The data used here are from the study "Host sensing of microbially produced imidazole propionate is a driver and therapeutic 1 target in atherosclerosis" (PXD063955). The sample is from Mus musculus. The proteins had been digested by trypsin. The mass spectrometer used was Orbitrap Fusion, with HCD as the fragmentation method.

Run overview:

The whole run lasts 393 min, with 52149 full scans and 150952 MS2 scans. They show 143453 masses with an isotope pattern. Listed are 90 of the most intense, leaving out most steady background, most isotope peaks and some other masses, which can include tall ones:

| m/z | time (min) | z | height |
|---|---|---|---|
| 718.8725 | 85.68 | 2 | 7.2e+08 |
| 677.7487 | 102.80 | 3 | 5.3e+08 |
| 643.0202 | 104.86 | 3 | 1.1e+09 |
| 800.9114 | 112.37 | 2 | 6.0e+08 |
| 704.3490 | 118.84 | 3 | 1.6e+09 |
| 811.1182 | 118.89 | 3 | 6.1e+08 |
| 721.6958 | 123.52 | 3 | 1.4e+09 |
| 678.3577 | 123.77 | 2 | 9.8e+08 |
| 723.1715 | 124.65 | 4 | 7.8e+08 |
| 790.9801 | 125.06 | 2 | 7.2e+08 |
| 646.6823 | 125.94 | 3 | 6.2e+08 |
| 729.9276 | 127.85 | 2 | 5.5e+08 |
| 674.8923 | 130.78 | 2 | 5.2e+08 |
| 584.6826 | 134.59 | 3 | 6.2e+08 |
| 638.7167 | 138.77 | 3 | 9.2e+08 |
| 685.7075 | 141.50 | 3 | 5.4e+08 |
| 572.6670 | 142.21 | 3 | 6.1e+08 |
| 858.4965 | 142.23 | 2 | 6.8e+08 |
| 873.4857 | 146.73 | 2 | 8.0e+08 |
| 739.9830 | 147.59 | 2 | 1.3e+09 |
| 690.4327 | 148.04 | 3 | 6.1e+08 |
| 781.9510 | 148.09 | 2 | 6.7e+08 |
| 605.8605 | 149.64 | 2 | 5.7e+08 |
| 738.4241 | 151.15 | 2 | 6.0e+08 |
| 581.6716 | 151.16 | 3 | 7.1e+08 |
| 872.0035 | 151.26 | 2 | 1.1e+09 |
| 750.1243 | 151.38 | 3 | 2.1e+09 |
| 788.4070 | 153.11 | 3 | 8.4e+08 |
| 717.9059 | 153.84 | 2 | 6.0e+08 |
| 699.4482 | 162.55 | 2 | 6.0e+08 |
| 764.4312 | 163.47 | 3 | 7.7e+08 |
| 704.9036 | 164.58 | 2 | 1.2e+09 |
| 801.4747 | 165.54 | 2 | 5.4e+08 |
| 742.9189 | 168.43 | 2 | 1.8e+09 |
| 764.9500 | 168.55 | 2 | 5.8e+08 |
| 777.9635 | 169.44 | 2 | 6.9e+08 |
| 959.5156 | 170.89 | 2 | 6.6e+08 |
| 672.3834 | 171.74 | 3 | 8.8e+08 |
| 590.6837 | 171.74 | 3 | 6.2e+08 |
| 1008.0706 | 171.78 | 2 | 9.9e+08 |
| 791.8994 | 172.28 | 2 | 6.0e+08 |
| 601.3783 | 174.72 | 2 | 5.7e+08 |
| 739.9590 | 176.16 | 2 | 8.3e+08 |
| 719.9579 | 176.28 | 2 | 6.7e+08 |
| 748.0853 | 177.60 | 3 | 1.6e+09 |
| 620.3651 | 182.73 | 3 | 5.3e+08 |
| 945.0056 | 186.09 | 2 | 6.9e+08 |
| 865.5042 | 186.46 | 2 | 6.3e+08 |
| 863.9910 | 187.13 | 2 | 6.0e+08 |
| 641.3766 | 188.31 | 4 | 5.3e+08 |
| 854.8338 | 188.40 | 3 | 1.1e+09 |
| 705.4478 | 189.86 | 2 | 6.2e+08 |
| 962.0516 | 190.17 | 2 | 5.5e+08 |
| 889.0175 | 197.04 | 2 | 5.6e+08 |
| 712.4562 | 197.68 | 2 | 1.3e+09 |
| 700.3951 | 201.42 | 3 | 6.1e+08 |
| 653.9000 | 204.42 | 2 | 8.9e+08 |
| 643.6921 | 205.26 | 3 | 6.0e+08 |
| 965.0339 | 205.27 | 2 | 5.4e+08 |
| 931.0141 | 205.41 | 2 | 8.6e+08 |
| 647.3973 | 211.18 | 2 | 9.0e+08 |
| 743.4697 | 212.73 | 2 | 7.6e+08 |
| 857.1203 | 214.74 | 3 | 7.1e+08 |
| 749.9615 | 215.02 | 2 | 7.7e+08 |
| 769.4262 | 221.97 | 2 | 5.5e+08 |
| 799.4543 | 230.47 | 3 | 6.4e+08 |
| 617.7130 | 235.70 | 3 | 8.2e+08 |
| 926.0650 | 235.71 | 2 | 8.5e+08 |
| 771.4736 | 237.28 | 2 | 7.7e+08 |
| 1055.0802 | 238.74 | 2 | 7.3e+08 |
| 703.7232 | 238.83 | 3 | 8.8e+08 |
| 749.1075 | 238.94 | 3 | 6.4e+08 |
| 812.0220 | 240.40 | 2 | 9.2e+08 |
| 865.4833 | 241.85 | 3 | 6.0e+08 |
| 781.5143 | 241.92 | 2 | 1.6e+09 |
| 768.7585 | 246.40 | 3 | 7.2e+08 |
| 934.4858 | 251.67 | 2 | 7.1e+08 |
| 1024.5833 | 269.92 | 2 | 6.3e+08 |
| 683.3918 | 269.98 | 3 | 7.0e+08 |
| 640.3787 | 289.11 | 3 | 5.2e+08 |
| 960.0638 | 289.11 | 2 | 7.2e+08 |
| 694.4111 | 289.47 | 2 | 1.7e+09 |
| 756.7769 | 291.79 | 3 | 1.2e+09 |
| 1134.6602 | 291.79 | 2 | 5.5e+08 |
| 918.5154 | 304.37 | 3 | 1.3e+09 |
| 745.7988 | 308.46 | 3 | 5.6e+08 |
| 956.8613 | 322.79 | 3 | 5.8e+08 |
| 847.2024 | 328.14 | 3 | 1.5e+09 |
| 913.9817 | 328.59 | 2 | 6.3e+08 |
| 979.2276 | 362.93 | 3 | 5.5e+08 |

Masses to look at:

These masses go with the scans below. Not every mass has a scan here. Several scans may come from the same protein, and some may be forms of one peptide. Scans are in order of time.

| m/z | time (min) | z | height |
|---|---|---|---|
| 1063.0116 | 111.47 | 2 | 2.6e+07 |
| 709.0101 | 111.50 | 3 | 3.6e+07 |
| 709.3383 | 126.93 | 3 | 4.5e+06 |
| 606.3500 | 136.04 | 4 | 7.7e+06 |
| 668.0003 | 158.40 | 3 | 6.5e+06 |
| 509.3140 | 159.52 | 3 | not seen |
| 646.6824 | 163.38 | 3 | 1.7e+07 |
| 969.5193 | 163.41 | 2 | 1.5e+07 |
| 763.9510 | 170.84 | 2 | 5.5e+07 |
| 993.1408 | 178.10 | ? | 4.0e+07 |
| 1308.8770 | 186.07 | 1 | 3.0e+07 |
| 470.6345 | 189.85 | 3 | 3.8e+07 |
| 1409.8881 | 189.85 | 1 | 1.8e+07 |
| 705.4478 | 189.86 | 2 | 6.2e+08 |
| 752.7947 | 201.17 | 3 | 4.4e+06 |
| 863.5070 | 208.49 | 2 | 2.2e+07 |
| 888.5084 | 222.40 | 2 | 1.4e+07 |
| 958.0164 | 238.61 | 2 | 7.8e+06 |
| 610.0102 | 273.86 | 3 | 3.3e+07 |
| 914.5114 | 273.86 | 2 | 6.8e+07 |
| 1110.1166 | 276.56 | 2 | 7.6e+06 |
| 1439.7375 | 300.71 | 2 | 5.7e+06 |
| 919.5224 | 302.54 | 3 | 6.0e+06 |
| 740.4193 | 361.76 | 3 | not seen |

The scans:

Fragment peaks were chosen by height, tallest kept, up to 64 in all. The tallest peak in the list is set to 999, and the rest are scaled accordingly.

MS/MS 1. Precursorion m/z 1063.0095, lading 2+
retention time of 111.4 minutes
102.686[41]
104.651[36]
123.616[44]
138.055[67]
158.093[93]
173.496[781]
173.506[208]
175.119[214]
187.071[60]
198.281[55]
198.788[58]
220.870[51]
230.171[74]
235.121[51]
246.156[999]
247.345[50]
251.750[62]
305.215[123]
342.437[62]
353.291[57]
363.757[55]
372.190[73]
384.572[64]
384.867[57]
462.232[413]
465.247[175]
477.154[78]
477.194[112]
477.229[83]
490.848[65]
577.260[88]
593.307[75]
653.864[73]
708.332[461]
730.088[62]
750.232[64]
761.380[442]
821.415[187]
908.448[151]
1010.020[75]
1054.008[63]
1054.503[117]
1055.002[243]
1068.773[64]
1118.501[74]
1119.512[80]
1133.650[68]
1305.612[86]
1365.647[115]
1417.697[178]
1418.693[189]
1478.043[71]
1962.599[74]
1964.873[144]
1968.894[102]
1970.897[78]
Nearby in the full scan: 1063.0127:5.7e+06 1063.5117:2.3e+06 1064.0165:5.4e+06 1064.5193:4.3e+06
Peptide call: [TMTpro]-C[Carbamidomethyl]QDLSVNQDLADTDAR [99%]
Explained peaks:
| m/z | ion |
|---|---|
| 158.093 | y(1)-NH3 |
| 175.119 | y(1) |
| 187.071 | int(AD) |
| 246.156 | y(2) |
| 305.215 | tag ion |
| 462.232 | y(4) |
| 465.247 | b(1) |
| 577.260 | y(5) |
| 593.307 | b(2) |
| 708.332 | b(3) |
| 761.380 | y(7) |
| 821.415 | b(4) |
| 908.448 | b(5) |
| 1054.008 | precursor-H2O++ |
| 1054.503 | precursor-NH3++ |
| 1055.002 | precursor-NH3++ M+1 |
| 1118.501 | y(10) |
| 1119.512 | y(10) M+1 |
| 1417.697 | y(13) |
| 1418.693 | y(13) M+1 |

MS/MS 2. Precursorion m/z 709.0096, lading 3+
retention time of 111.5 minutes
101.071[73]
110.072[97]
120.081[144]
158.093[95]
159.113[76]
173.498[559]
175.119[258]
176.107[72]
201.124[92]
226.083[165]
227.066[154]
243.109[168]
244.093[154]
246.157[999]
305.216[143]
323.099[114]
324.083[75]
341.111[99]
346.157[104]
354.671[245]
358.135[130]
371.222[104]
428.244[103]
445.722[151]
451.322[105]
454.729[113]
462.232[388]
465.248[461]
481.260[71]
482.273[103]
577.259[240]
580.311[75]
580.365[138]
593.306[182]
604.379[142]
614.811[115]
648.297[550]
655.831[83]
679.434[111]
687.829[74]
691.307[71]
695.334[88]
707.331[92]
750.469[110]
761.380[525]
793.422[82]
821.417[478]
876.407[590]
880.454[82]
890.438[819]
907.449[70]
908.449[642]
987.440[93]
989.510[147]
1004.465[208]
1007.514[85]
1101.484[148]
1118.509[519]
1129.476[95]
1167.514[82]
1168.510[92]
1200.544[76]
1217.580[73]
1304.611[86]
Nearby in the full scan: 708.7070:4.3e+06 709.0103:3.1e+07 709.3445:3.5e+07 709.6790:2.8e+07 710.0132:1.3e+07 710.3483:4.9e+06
Same neutral mass as scan 1, in a different charge state and at about the same time. Shared peaks include that scan's b(4), b(5), y(1), y(2), y(4), y(5), y(7) and y(10).
Peptide call: [TMTpro]-C[Carbamidomethyl]QDLSVNQDLADTDAR [99%]
Explained peaks:
| m/z | ion |
|---|---|
| 101.071 | Imm-Q |
| 158.093 | y(1)-NH3 |
| 175.119 | y(1) |
| 201.124 | int(LS) |
| 243.109 | int(NQ) |
| 244.093 | int(QD) |
| 246.157 | y(2) |
| 305.216 | tag ion |
| 358.135 | int(NQD) |
| 462.232 | y(4) |
| 465.248 | b(1) |
| 577.259 | y(5) |
| 593.306 | b(2) |
| 648.297 | y(6) |
| 691.307 | b(3)-NH3 |
| 761.380 | y(7) |
| 793.422 | a(4) |
| 821.417 | b(4) |
| 876.407 | y(8) |
| 880.454 | a(5) |
| 890.438 | b(5)-H2O |
| 908.449 | b(5) |
| 987.440 | y(9)-NH3 |
| 989.510 | b(6)-H2O |
| 1004.465 | y(9) |
| 1007.514 | b(6) |
| 1101.484 | y(10)-NH3 |
| 1118.509 | y(10) |
| 1200.544 | y(11)-NH3 |
| 1217.580 | y(11) |
| 1304.611 | y(12) |

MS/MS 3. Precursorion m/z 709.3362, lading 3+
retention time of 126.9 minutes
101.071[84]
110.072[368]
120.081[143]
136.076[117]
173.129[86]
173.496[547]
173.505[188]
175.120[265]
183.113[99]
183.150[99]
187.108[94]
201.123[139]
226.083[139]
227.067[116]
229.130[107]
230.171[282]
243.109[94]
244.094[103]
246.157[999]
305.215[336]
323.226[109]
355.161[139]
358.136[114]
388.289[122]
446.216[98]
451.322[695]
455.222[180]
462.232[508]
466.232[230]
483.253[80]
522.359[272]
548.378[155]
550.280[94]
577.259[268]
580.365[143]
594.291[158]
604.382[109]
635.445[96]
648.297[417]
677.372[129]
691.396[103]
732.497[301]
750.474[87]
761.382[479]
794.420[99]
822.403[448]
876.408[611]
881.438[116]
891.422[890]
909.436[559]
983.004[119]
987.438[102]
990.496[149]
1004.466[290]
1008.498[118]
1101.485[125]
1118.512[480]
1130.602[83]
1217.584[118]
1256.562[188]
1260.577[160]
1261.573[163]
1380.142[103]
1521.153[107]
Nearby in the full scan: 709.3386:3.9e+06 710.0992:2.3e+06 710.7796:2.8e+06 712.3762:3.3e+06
Relative to scan 2, this peptide measures about 0.98 Da heavier. The peaks in common include scan 2's y(4), y(5), y(6), y(7), y(8), y(9), y(10) and y(11). Shifted by that mass: that scan's b(2) to 594.291, b(4) to 822.403, b(5) to 909.436, b(6) to 1008.498.
Peptide call: [TMTpro]-C[Carbamidomethyl]Q[Deamidated]DLSVNQDLADTDAR [99%]
Explained peaks:
| m/z | ion |
|---|---|
| 101.071 | Imm-Q |
| 173.129 | int(LS-CO) |
| 175.120 | y(1) |
| 183.113 | int(LS-H2O) |
| 187.108 | int(SV) |
| 201.123 | int(LS) |
| 229.130 | y(2)-NH3 |
| 243.109 | int(NQ) |
| 244.094 | int(QD) |
| 246.157 | y(2) |
| 305.215 | tag ion |
| 358.136 | int(NQD) |
| 462.232 | y(4) |
| 577.259 | y(5) |
| 594.291 | b(2) |
| 648.297 | y(6) |
| 761.382 | y(7) |
| 822.403 | b(4) |
| 876.408 | y(8) |
| 881.438 | a(5) |
| 891.422 | b(5)-H2O |
| 909.436 | b(5) |
| 987.438 | y(9)-NH3 |
| 990.496 | b(6)-H2O |
| 1004.466 | y(9) |
| 1008.498 | b(6) |
| 1101.485 | y(10)-NH3 |
| 1118.512 | y(10) |
| 1217.584 | y(11) |

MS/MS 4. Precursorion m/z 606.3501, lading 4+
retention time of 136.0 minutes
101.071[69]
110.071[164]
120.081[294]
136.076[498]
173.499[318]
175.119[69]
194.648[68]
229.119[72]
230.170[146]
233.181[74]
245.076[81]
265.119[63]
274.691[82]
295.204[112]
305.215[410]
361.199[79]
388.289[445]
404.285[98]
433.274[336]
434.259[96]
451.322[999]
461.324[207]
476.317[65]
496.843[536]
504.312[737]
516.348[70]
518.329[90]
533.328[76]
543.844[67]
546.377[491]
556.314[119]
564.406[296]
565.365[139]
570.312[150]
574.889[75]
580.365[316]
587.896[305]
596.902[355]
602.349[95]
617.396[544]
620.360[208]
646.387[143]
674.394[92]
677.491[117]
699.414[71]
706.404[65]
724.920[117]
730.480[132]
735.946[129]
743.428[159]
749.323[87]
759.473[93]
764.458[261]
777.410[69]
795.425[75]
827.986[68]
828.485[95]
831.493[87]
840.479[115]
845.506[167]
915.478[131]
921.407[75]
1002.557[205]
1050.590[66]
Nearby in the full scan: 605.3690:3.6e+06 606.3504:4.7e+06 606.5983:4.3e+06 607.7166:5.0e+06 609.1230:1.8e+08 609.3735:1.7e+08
Peptide call: [TMTpro]-QAILDETK[TMTpro]GDYEK[TMTpro] [99%]
Explained peaks:
| m/z | ion |
|---|---|
| 101.071 | Imm-Q |
| 136.076 | Imm-Y |
| 305.215 | tag ion |
| 433.274 | b(1) |
| 451.322 | y(1) |
| 476.317 | a(2) |
| 504.312 | b(2) |
| 580.365 | y(2) |
| 617.396 | b(3) |
| 674.394 | y(6)++ |
| 706.404 | int(TK[TMTpro]GD) |
| 724.920 | y(7)++ |
| 730.480 | b(4) |
| 743.428 | y(3) |
| 828.485 | b(5)-NH3 |
| 840.479 | b(10)++ |
| 845.506 | b(5) |
| 915.478 | y(5) |

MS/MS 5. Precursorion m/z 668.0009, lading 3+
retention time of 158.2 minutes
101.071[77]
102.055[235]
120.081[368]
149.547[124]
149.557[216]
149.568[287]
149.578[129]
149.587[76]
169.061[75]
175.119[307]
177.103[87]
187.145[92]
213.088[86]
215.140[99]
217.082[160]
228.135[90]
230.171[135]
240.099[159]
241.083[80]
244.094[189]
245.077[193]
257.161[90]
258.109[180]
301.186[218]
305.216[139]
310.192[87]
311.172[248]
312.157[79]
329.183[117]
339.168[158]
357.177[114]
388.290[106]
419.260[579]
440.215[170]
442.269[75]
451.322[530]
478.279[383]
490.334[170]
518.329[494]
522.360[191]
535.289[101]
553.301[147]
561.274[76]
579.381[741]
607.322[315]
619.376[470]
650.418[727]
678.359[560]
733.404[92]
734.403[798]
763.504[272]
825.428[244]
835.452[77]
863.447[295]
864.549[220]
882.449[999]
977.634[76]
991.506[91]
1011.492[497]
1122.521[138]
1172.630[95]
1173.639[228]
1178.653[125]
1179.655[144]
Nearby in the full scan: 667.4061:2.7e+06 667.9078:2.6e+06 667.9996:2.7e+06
Peptide call: [TMTpro]-NVTDEQEGFAEGFVR [99%]
Explained peaks:
| m/z | ion |
|---|---|
| 101.071 | Imm-Q |
| 102.055 | Imm-E |
| 120.081 | Imm-F |
| 175.119 | y(1) |
| 217.082 | int(TD) |
| 240.099 | int(EQ-H2O) |
| 245.077 | int(DE) |
| 257.161 | y(2)-NH3 |
| 258.109 | int(EQ) |
| 305.216 | tag ion |
| 419.260 | b(1) |
| 478.279 | y(4) |
| 490.334 | a(2) |
| 518.329 | b(2) |
| 561.274 | y(10)-H2O++ |
| 607.322 | y(5) |
| 619.376 | b(3) |
| 678.359 | y(6) |
| 734.403 | b(4) |
| 825.428 | y(7) |
| 835.452 | a(5) |
| 863.447 | b(5) |
| 882.449 | y(8) |
| 991.506 | b(6) |
| 1011.492 | y(9) |
| 1122.521 | y(10)-NH3 |

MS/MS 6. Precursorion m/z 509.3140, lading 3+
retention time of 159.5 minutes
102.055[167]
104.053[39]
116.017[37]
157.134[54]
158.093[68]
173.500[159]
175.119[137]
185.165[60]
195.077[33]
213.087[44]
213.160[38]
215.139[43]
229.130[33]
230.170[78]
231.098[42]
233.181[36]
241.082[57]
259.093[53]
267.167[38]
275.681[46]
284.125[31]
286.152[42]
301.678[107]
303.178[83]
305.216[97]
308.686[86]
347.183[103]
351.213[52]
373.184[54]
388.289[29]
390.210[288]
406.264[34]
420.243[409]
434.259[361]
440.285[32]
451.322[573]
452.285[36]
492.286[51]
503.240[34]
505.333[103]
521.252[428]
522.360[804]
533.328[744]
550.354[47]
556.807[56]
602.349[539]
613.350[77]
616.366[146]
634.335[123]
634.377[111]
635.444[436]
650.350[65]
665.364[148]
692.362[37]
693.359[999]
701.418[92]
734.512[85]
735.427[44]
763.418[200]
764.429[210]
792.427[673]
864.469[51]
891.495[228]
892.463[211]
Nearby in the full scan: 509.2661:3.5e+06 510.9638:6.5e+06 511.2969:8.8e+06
Peptide call: [TMTpro]-EVC[Carbamidomethyl]VVLAK[TMTpro] [99%]
Explained peaks:
| m/z | ion |
|---|---|
| 102.055 | Imm-E |
| 185.165 | int(VL-CO) |
| 213.160 | int(VL) |
| 305.216 | tag ion |
| 406.264 | a(1) |
| 434.259 | b(1) |
| 451.322 | y(1) |
| 505.333 | a(2) |
| 522.360 | y(2) |
| 533.328 | b(2) |
| 635.444 | y(3) |
| 665.364 | a(3) |
| 693.359 | b(3) |
| 734.512 | y(4) |
| 764.429 | a(4) |
| 792.427 | b(4) |
| 891.495 | b(5) |

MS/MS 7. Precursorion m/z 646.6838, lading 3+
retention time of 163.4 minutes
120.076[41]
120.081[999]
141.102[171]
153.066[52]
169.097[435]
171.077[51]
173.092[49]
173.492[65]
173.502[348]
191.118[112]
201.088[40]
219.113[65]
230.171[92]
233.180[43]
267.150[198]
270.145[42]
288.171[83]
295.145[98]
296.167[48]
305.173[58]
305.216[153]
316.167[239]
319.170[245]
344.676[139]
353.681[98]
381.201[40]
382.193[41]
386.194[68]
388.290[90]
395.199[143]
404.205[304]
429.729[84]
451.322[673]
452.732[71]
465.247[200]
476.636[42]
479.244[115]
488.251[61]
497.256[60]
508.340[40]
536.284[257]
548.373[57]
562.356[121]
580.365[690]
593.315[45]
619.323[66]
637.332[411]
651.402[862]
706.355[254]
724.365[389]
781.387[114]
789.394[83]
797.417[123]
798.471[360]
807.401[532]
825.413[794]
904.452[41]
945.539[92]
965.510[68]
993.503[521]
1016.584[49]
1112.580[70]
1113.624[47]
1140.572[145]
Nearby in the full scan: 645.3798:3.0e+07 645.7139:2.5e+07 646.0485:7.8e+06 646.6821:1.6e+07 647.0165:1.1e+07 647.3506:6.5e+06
Peptide call: [TMTpro]-C[Carbamidomethyl]ATSTPAFFAEK[TMTpro] [99%]
Explained peaks:
| m/z | ion |
|---|---|
| 120.081 | Imm-F |
| 141.102 | int(PA-CO) |
| 169.097 | int(PA) |
| 173.092 | int(AT) |
| 191.118 | int(AF-CO) |
| 201.088 | int(AE) |
| 219.113 | int(AF) |
| 267.150 | int(FF-CO) |
| 270.145 | int(TPA) |
| 295.145 | int(FF) |
| 305.216 | tag ion |
| 316.167 | int(PAF) |
| 451.322 | y(1) |
| 465.247 | b(1) |
| 536.284 | b(2) |
| 562.356 | y(2)-H2O |
| 580.365 | y(2) |
| 619.323 | b(3)-H2O |
| 637.332 | b(3) |
| 651.402 | y(3) |
| 706.355 | b(4)-H2O |
| 724.365 | b(4) |
| 797.417 | a(5) |
| 798.471 | y(4) |
| 807.401 | b(5)-H2O |
| 825.413 | b(5) |
| 904.452 | b(6)-H2O |
| 945.539 | y(5) |
| 965.510 | a(7) |
| 993.503 | b(7) |
| 1016.584 | y(6) |
| 1112.580 | a(8) |
| 1113.624 | y(7) |
| 1140.572 | b(8) |

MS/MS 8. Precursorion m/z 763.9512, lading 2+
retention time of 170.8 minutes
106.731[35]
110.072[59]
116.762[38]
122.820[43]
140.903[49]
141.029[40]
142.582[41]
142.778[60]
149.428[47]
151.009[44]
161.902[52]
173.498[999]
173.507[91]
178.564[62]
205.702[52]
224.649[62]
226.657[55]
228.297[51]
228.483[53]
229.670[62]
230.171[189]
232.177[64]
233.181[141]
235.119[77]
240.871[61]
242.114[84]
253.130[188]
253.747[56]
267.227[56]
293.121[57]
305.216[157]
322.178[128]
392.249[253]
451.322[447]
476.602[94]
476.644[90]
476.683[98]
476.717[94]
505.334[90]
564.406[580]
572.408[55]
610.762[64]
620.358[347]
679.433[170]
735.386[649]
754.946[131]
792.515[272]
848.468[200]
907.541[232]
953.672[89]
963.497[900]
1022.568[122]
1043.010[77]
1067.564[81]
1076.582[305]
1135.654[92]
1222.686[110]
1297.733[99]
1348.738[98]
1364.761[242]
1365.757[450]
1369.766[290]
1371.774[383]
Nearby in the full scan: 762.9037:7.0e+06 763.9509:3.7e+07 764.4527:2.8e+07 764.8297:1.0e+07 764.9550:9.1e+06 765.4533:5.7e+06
Peptide call: none found

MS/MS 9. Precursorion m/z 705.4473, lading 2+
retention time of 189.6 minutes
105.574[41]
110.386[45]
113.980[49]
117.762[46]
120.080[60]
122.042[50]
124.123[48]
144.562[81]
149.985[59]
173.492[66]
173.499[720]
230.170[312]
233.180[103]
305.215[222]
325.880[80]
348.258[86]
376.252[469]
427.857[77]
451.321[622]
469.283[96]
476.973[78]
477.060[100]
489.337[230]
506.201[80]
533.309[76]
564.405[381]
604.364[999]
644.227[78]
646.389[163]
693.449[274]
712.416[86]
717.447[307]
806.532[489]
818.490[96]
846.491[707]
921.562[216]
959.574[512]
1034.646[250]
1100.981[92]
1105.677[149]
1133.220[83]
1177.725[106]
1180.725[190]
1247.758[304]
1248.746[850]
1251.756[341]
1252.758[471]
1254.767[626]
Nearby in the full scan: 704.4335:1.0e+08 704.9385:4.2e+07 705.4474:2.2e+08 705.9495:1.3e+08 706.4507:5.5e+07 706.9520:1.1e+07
Peptide call: [TMTpro]-ALDLELK[TMTpro] [98%]
Explained peaks:
| m/z | ion |
|---|---|
| 305.215 | tag ion |
| 348.258 | a(1) |
| 376.252 | b(1) |
| 451.321 | y(1) |
| 489.337 | b(2) |
| 564.405 | y(2) |
| 604.364 | b(3) |
| 693.449 | y(3) |
| 717.447 | b(4) |
| 806.532 | y(4) |
| 818.490 | a(5) |
| 846.491 | b(5) |
| 921.562 | y(5) |
| 959.574 | b(6) |
| 1034.646 | y(6) |

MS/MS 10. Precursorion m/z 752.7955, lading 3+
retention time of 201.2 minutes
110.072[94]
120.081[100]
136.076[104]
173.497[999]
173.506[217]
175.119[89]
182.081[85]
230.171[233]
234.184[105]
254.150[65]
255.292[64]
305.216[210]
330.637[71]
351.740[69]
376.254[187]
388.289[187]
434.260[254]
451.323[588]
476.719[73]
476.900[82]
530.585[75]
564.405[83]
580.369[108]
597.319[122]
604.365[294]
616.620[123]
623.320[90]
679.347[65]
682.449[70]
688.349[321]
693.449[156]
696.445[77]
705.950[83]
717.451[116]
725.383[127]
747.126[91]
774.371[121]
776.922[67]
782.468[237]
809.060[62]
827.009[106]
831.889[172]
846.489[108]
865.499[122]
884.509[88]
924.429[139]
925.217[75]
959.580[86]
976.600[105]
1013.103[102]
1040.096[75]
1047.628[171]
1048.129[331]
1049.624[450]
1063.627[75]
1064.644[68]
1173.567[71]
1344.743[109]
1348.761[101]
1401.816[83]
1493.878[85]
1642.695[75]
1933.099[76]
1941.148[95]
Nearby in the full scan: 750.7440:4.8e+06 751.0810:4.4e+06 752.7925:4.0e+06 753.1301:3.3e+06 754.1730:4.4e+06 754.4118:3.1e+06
Relative to scan 9, the neutral mass is about 846.48 Da heavier. The peaks in common include that scan's b(1), b(3), b(4), b(5), b(6) and y(1).
Peptide call: [TMTpro]-ALDLELK[TMTpro]GDIEK[TMTpro] [99%]
Explained peaks:
| m/z | ion |
|---|---|
| 305.216 | tag ion |
| 376.254 | b(1) |
| 451.323 | y(1) |
| 580.369 | y(2) |
| 604.365 | b(3) |
| 693.449 | y(3) |
| 696.445 | b(7)++ |
| 705.950 | y(7)++ |
| 717.451 | b(4) |
| 747.126 | precursor-NH3+++ |
| 782.468 | b(9)++ |
| 827.009 | y(9)++ |
| 846.489 | b(5) |
| 865.499 | y(5) |
| 959.580 | b(6) |

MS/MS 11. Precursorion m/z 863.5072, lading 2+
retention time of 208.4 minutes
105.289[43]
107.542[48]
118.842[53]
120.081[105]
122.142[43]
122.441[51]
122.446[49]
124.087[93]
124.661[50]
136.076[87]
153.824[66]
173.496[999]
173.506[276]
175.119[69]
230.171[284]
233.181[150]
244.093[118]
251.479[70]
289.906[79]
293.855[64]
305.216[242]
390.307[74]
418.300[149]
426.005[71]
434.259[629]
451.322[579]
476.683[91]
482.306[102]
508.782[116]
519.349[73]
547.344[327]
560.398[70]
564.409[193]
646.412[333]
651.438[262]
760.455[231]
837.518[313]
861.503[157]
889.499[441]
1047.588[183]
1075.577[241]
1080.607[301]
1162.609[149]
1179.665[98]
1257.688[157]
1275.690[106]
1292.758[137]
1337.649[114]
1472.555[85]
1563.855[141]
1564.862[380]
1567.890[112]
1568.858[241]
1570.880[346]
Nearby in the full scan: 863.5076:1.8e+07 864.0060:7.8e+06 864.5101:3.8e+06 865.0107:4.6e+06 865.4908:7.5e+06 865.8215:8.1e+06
Peptide call: [TMTpro]-ELVNEWSLK[TMTpro] [99%]
Explained peaks:
| m/z | ion |
|---|---|
| 244.093 | int(NE) |
| 305.216 | tag ion |
| 434.259 | b(1) |
| 451.322 | y(1) |
| 519.349 | a(2) |
| 547.344 | b(2) |
| 564.409 | y(2) |
| 646.412 | b(3) |
| 651.438 | y(3) |
| 760.455 | b(4) |
| 837.518 | y(4) |
| 861.503 | a(5) |
| 889.499 | b(5) |
| 1047.588 | a(6) |
| 1075.577 | b(6) |
| 1080.607 | y(6) |
| 1162.609 | b(7) |
| 1179.665 | y(7) |
| 1257.688 | b(8)-H2O |
| 1275.690 | b(8) |
| 1292.758 | y(8) |

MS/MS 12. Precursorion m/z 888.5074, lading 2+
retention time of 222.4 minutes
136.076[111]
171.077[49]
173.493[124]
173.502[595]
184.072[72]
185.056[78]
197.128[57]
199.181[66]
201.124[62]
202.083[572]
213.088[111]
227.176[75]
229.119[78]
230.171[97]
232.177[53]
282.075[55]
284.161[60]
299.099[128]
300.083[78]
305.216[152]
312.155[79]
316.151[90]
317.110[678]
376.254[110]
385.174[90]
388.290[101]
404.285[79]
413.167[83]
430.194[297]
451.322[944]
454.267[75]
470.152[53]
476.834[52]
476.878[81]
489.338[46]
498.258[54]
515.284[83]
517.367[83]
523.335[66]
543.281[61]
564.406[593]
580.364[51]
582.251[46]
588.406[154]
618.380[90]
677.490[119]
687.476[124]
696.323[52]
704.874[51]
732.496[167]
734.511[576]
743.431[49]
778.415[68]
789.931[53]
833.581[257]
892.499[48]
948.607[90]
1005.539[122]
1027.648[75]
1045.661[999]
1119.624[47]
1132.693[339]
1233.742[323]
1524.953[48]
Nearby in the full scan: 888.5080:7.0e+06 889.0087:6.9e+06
Peptide call: NSDLLTSPDVGLLK[TMTpro] [99%]
Explained peaks:
| m/z | ion |
|---|---|
| 184.072 | b(2)-H2O |
| 185.056 | b(2)-NH3 |
| 199.181 | int(LL-CO) |
| 201.124 | int(DL-CO) |
| 202.083 | b(2) |
| 213.088 | int(PD) |
| 227.176 | int(LL) |
| 229.119 | int(DL) |
| 299.099 | b(3)-H2O |
| 300.083 | b(3)-NH3 |
| 305.216 | tag ion |
| 312.155 | int(PDV) |
| 316.151 | int(SDL) |
| 317.110 | b(3) |
| 413.167 | b(4)-NH3 |
| 430.194 | b(4) |
| 451.322 | y(1) |
| 515.284 | a(5) |
| 523.335 | y(7)++ |
| 543.281 | b(5) |
| 564.406 | y(2) |
| 677.490 | y(3) |
| 734.511 | y(4) |
| 833.581 | y(5) |
| 948.607 | y(6) |
| 1027.648 | y(7)-H2O |
| 1045.661 | y(7) |
| 1132.693 | y(8) |
| 1233.742 | y(9) |

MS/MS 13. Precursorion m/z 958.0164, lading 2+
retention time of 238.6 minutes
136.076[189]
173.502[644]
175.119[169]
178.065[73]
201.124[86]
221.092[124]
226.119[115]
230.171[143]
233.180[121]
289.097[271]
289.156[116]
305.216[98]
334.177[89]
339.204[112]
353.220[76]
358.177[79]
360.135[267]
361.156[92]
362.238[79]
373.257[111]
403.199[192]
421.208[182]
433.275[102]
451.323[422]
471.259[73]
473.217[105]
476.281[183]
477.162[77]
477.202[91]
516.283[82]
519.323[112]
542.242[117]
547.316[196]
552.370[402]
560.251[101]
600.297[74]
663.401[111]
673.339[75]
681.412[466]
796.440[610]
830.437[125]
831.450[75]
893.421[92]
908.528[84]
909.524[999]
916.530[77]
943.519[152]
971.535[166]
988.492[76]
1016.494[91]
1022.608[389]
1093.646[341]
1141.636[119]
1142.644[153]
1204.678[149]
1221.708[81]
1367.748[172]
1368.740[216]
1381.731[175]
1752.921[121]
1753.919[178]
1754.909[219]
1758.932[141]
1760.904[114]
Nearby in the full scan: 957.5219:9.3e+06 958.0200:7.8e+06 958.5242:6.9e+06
Peptide call: YGISLC[Carbamidomethyl]QAILDETK[TMTpro] [99%]
Explained peaks:
| m/z | ion |
|---|---|
| 136.076 | Imm-Y |
| 201.124 | int(IS) |
| 221.092 | b(2) |
| 289.097 | int(C[Carbamidomethyl]Q) |
| 305.216 | tag ion |
| 334.177 | b(3) |
| 360.135 | int(C[Carbamidomethyl]QA) |
| 361.156 | int(SLC[Carbamidomethyl]) |
| 403.199 | b(4)-H2O |
| 421.208 | b(4) |
| 451.323 | y(1) |
| 473.217 | int(LC[Carbamidomethyl]QA) |
| 516.283 | b(5)-H2O |
| 552.370 | y(2) |
| 663.401 | y(3)-H2O |
| 681.412 | y(3) |
| 796.440 | y(4) |
| 893.421 | b(8) |
| 909.524 | y(5) |
| 988.492 | b(9)-H2O |
| 1022.608 | y(6) |
| 1093.646 | y(7) |
| 1204.678 | y(8)-NH3 |
| 1221.708 | y(8) |
| 1381.731 | y(9) |

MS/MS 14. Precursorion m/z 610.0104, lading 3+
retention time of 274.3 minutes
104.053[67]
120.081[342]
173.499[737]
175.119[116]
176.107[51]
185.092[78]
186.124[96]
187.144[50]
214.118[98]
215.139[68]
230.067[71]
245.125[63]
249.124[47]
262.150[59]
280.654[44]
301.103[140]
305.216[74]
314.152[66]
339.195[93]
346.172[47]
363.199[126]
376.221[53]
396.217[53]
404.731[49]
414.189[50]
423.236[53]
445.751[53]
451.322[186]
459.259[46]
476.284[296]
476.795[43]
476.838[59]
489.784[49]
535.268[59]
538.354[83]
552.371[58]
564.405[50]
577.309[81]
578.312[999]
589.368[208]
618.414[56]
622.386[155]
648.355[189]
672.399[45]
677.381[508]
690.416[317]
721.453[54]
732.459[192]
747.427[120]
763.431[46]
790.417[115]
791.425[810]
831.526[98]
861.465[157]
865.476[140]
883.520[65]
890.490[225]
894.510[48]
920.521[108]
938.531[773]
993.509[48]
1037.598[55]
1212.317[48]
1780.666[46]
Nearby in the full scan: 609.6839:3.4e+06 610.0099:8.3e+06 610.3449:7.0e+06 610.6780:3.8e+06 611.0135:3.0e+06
Peptide call: [TMTpro]-GTDVNVFTTILTSR [99%]
Explained peaks:
| m/z | ion |
|---|---|
| 120.081 | Imm-F |
| 175.119 | y(1) |
| 186.124 | int(VN-CO) |
| 187.144 | int(TI-CO) |
| 214.118 | int(VN) |
| 215.139 | int(TI) |
| 245.125 | y(2)-NH3 |
| 249.124 | int(FT) |
| 262.150 | y(2) |
| 305.216 | tag ion |
| 346.172 | y(3)-NH3 |
| 363.199 | y(3) |
| 459.259 | y(4)-NH3 |
| 476.284 | y(4) |
| 578.312 | b(3) |
| 589.368 | y(5) |
| 672.399 | y(6)-H2O |
| 677.381 | b(4) |
| 690.416 | y(6) |
| 763.431 | a(5) |
| 791.425 | b(5) |
| 890.490 | b(6) |
| 920.521 | y(8)-H2O |
| 938.531 | y(8) |
| 1037.598 | y(9) |

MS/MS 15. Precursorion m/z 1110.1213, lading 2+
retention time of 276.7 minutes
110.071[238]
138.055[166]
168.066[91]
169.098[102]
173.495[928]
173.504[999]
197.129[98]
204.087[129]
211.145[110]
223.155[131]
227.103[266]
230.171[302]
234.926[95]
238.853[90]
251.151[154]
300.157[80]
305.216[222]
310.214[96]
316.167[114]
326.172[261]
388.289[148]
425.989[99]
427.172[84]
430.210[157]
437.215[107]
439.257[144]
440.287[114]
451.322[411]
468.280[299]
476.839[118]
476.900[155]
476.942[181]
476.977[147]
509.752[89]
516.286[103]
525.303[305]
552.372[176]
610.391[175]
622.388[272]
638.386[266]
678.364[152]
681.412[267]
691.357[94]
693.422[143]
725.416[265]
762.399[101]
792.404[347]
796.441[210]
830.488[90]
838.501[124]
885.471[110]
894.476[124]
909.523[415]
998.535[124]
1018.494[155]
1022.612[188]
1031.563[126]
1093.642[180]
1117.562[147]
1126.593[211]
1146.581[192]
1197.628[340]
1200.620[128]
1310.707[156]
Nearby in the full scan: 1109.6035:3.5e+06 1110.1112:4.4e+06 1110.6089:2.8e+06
Against scan 13, the neutral mass is about 304.21 Da heavier. The peaks in common include scan 13's y(1), y(2), y(3), y(4), y(5), y(6) and y(7). Shifted by that mass: that scan's b(2) to 525.303, b(3) to 638.386, b(4) to 725.416, b(8) to 1197.628.
Peptide call: [TMTpro]-YGISLC[Carbamidomethyl]QAILDETK[TMTpro] [99%]
Explained peaks:
| m/z | ion |
|---|---|
| 305.216 | tag ion |
| 440.287 | a(1) |
| 451.322 | y(1) |
| 468.280 | b(1) |
| 525.303 | b(2) |
| 552.372 | y(2) |
| 610.391 | a(3) |
| 638.386 | b(3) |
| 681.412 | y(3) |
| 725.416 | b(4) |
| 796.441 | y(4) |
| 838.501 | b(5) |
| 909.523 | y(5) |
| 998.535 | b(6) |
| 1022.612 | y(6) |
| 1093.642 | y(7) |
| 1126.593 | b(7) |
| 1197.628 | b(8) |
| 1310.707 | b(9) |

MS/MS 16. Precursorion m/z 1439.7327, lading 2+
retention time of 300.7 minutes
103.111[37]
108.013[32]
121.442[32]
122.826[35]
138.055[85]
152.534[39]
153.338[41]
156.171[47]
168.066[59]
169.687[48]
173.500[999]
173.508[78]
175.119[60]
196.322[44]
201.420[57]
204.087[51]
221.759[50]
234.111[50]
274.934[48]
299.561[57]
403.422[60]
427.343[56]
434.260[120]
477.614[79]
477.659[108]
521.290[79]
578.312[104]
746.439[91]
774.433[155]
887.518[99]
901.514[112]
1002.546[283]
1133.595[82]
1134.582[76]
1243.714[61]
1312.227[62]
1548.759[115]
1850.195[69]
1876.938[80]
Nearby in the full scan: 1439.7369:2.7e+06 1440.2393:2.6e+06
Peptide call: [TMTpro]-ESGPVLDMPVPSSFNDITQEAALR as its M+1 isotope [75%] or [TMTpro]-ESGPVLDMPVPSSFN[Deamidated]DITQEAALR [10%]
A deamidated peptide is hard to tell from a heavier isotope of the unmodified one.
Explained peaks (top candidate):
| m/z | ion |
|---|---|
| 175.119 | y(1) |
| 434.260 | b(1) |
| 521.290 | b(2) |
| 578.312 | b(3) |
| 746.439 | a(5) |
| 774.433 | b(5) |
| 887.518 | b(6) |
| 901.514 | y(8) |
| 1002.546 | b(7) |
| 1133.595 | b(8) |
| 1548.759 | y(14) |

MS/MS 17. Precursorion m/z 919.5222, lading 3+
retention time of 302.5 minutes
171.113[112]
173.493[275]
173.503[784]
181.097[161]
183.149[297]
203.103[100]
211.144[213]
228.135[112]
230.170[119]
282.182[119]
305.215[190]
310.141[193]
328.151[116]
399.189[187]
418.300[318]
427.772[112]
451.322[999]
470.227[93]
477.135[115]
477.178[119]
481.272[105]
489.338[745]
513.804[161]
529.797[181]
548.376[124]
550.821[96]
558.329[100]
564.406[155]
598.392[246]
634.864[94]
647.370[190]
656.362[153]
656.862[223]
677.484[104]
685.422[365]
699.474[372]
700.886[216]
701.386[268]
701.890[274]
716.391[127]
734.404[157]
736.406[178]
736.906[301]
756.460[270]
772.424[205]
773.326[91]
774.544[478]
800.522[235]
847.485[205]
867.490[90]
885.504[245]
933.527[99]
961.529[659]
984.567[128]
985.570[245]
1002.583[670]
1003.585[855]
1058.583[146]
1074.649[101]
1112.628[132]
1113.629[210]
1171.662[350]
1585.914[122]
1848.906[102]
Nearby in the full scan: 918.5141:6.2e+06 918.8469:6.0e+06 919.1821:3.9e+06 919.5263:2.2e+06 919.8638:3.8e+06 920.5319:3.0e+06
Peptide call: [TMTpro]-NEVSLNPLPLATEEGNPLLK[TMTpro] [90%]
Explained peaks:
| m/z | ion |
|---|---|
| 282.182 | int(PLA) |
| 305.215 | tag ion |
| 451.322 | y(1) |
| 564.406 | y(2) |
| 647.370 | b(3) |
| 677.484 | y(3) |
| 716.391 | b(4)-H2O |
| 734.404 | b(4) |
| 774.544 | y(4) |
| 847.485 | b(5) |
| 961.529 | b(6) |
| 1003.585 | y(16)-NH3++ |
| 1058.583 | b(7) |
| 1074.649 | y(7) |
| 1171.662 | b(8) |
| 1585.914 | y(12) |
Probable second peptide in the scan: [TMTpro]-LAPITSDPTEAAAVGAVEASFK[TMTpro], charge 3, m/z 918.51; its peaks: b(2) 489.338, y(2) 598.392, y(3) 685.422, b(4) 699.474, y(4) 756.460, b(5) 800.522, y(5) 885.504, y(6) 984.567, b(7) 1002.583, y(8) 1112.628

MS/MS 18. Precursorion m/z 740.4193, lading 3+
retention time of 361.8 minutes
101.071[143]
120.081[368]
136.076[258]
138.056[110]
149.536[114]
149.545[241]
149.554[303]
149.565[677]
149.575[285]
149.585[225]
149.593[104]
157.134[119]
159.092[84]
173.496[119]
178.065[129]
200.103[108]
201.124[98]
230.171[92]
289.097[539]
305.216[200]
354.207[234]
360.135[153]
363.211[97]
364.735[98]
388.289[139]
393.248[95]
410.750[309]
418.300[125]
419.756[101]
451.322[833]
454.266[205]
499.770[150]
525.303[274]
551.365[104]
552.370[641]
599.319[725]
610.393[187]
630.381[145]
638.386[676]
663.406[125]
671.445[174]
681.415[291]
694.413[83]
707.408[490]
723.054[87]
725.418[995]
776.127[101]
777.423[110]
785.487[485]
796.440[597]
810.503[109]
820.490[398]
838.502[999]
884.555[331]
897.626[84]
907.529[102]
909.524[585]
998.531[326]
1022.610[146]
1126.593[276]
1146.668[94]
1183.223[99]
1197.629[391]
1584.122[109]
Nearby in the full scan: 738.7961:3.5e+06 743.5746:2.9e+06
The same neutral mass as scan 15, in a different charge state, but 85 min later. Recurring here: scan 15's b(7), b(8), y(1), y(2), y(3), y(4), y(5) and y(6).
Peptide call: [TMTpro]-YGISLC[Carbamidomethyl]QAILDETK[TMTpro] [90%]
Explained peaks:
| m/z | ion |
|---|---|
| 101.071 | Imm-Q |
| 136.076 | Imm-Y |
| 200.103 | int(QA) |
| 201.124 | int(IS) |
| 289.097 | int(C[Carbamidomethyl]Q) |
| 305.216 | tag ion |
| 360.135 | int(C[Carbamidomethyl]QA) |
| 451.322 | y(1) |
| 525.303 | b(2) |
| 552.370 | y(2) |
| 610.393 | a(3) |
| 638.386 | b(3) |
| 663.406 | y(3)-H2O |
| 681.415 | y(3) |
| 707.408 | b(4)-H2O |
| 725.418 | b(4) |
| 796.440 | y(4) |
| 810.503 | a(5) |
| 820.490 | b(5)-H2O |
| 838.502 | b(5) |
| 909.524 | y(5) |
| 998.531 | b(6) |
| 1022.610 | y(6) |
| 1126.593 | b(7) |
| 1197.629 | b(8) |

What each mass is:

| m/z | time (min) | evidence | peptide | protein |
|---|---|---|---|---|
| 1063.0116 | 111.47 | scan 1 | [TMTpro]-C[Carbamidomethyl]QDLSVNQDLADTDAR | Anxa1 |
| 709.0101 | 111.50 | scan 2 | [TMTpro]-C[Carbamidomethyl]QDLSVNQDLADTDAR | Anxa1 |
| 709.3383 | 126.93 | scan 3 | [TMTpro]-C[Carbamidomethyl]Q[Deamidated]DLSVNQDLADTDAR | Anxa1 |
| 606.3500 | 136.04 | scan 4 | [TMTpro]-QAILDETK[TMTpro]GDYEK[TMTpro] | Anxa1 |
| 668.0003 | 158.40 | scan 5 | [TMTpro]-NVTDEQEGFAEGFVR | Jun |
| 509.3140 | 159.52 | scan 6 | [TMTpro]-EVC[Carbamidomethyl]VVLAK[TMTpro] | Chmp3 |
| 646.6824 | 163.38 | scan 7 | [TMTpro]-C[Carbamidomethyl]ATSTPAFFAEK[TMTpro] | Anxa1 |
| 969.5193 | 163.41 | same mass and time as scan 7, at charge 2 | [TMTpro]-C[Carbamidomethyl]ATSTPAFFAEK[TMTpro] | Anxa1 |
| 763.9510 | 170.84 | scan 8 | not assigned | - |
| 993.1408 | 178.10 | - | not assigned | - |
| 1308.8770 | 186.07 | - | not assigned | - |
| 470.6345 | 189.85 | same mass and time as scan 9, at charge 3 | [TMTpro]-ALDLELK[TMTpro] | Anxa1 (or a close relative) |
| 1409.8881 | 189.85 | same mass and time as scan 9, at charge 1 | [TMTpro]-ALDLELK[TMTpro] | Anxa1 (or a close relative) |
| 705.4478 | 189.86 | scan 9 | [TMTpro]-ALDLELK[TMTpro] | Anxa1 (or a close relative) |
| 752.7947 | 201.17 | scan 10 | [TMTpro]-ALDLELK[TMTpro]GDIEK[TMTpro] | Anxa1 |
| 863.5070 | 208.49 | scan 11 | [TMTpro]-ELVNEWSLK[TMTpro] | Chmp3 |
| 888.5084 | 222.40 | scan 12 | NSDLLTSPDVGLLK[TMTpro] | Jun |
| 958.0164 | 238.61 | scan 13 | YGISLC[Carbamidomethyl]QAILDETK[TMTpro] | Anxa1 |
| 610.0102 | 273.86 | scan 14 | [TMTpro]-GTDVNVFTTILTSR | Anxa1 |
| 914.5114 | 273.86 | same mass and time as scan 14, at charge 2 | [TMTpro]-GTDVNVFTTILTSR | Anxa1 |
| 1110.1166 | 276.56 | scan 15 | [TMTpro]-YGISLC[Carbamidomethyl]QAILDETK[TMTpro] | Anxa1 |
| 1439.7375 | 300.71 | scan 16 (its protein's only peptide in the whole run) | [TMTpro]-ESGPVLDMPVPSSFNDITQEAALR as its M+1 isotope (uncertain) | Gusb (rests on one peptide) |
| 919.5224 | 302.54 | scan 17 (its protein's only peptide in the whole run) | [TMTpro]-NEVSLNPLPLATEEGNPLLK[TMTpro] | Slc1a5 (rests on one peptide) |
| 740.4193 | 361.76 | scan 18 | [TMTpro]-YGISLC[Carbamidomethyl]QAILDETK[TMTpro] | Anxa1 |

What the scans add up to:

- Scans 1, 2, 3, 4, 7, 9, 10, 13, 14, 15 and 18: 7 peptides of Annexin A1 (Anxa1, P10107). These scans cover residues 189-204, 215-228, 251-262, 270-281 and 319-337 of its 346 residues. 1 of the peptides could also come from a close relative.
- Scans 5 and 12: 2 peptides of Transcription factor Jun (Jun, P05627). These scans cover residues 57-70 and 102-116 of its 334 residues.
- Scans 6 and 11: 2 peptides of Charged multivesicular body protein 3 (Chmp3, Q9CQ10). These scans cover residues 14-22 and 58-65 of its 224 residues.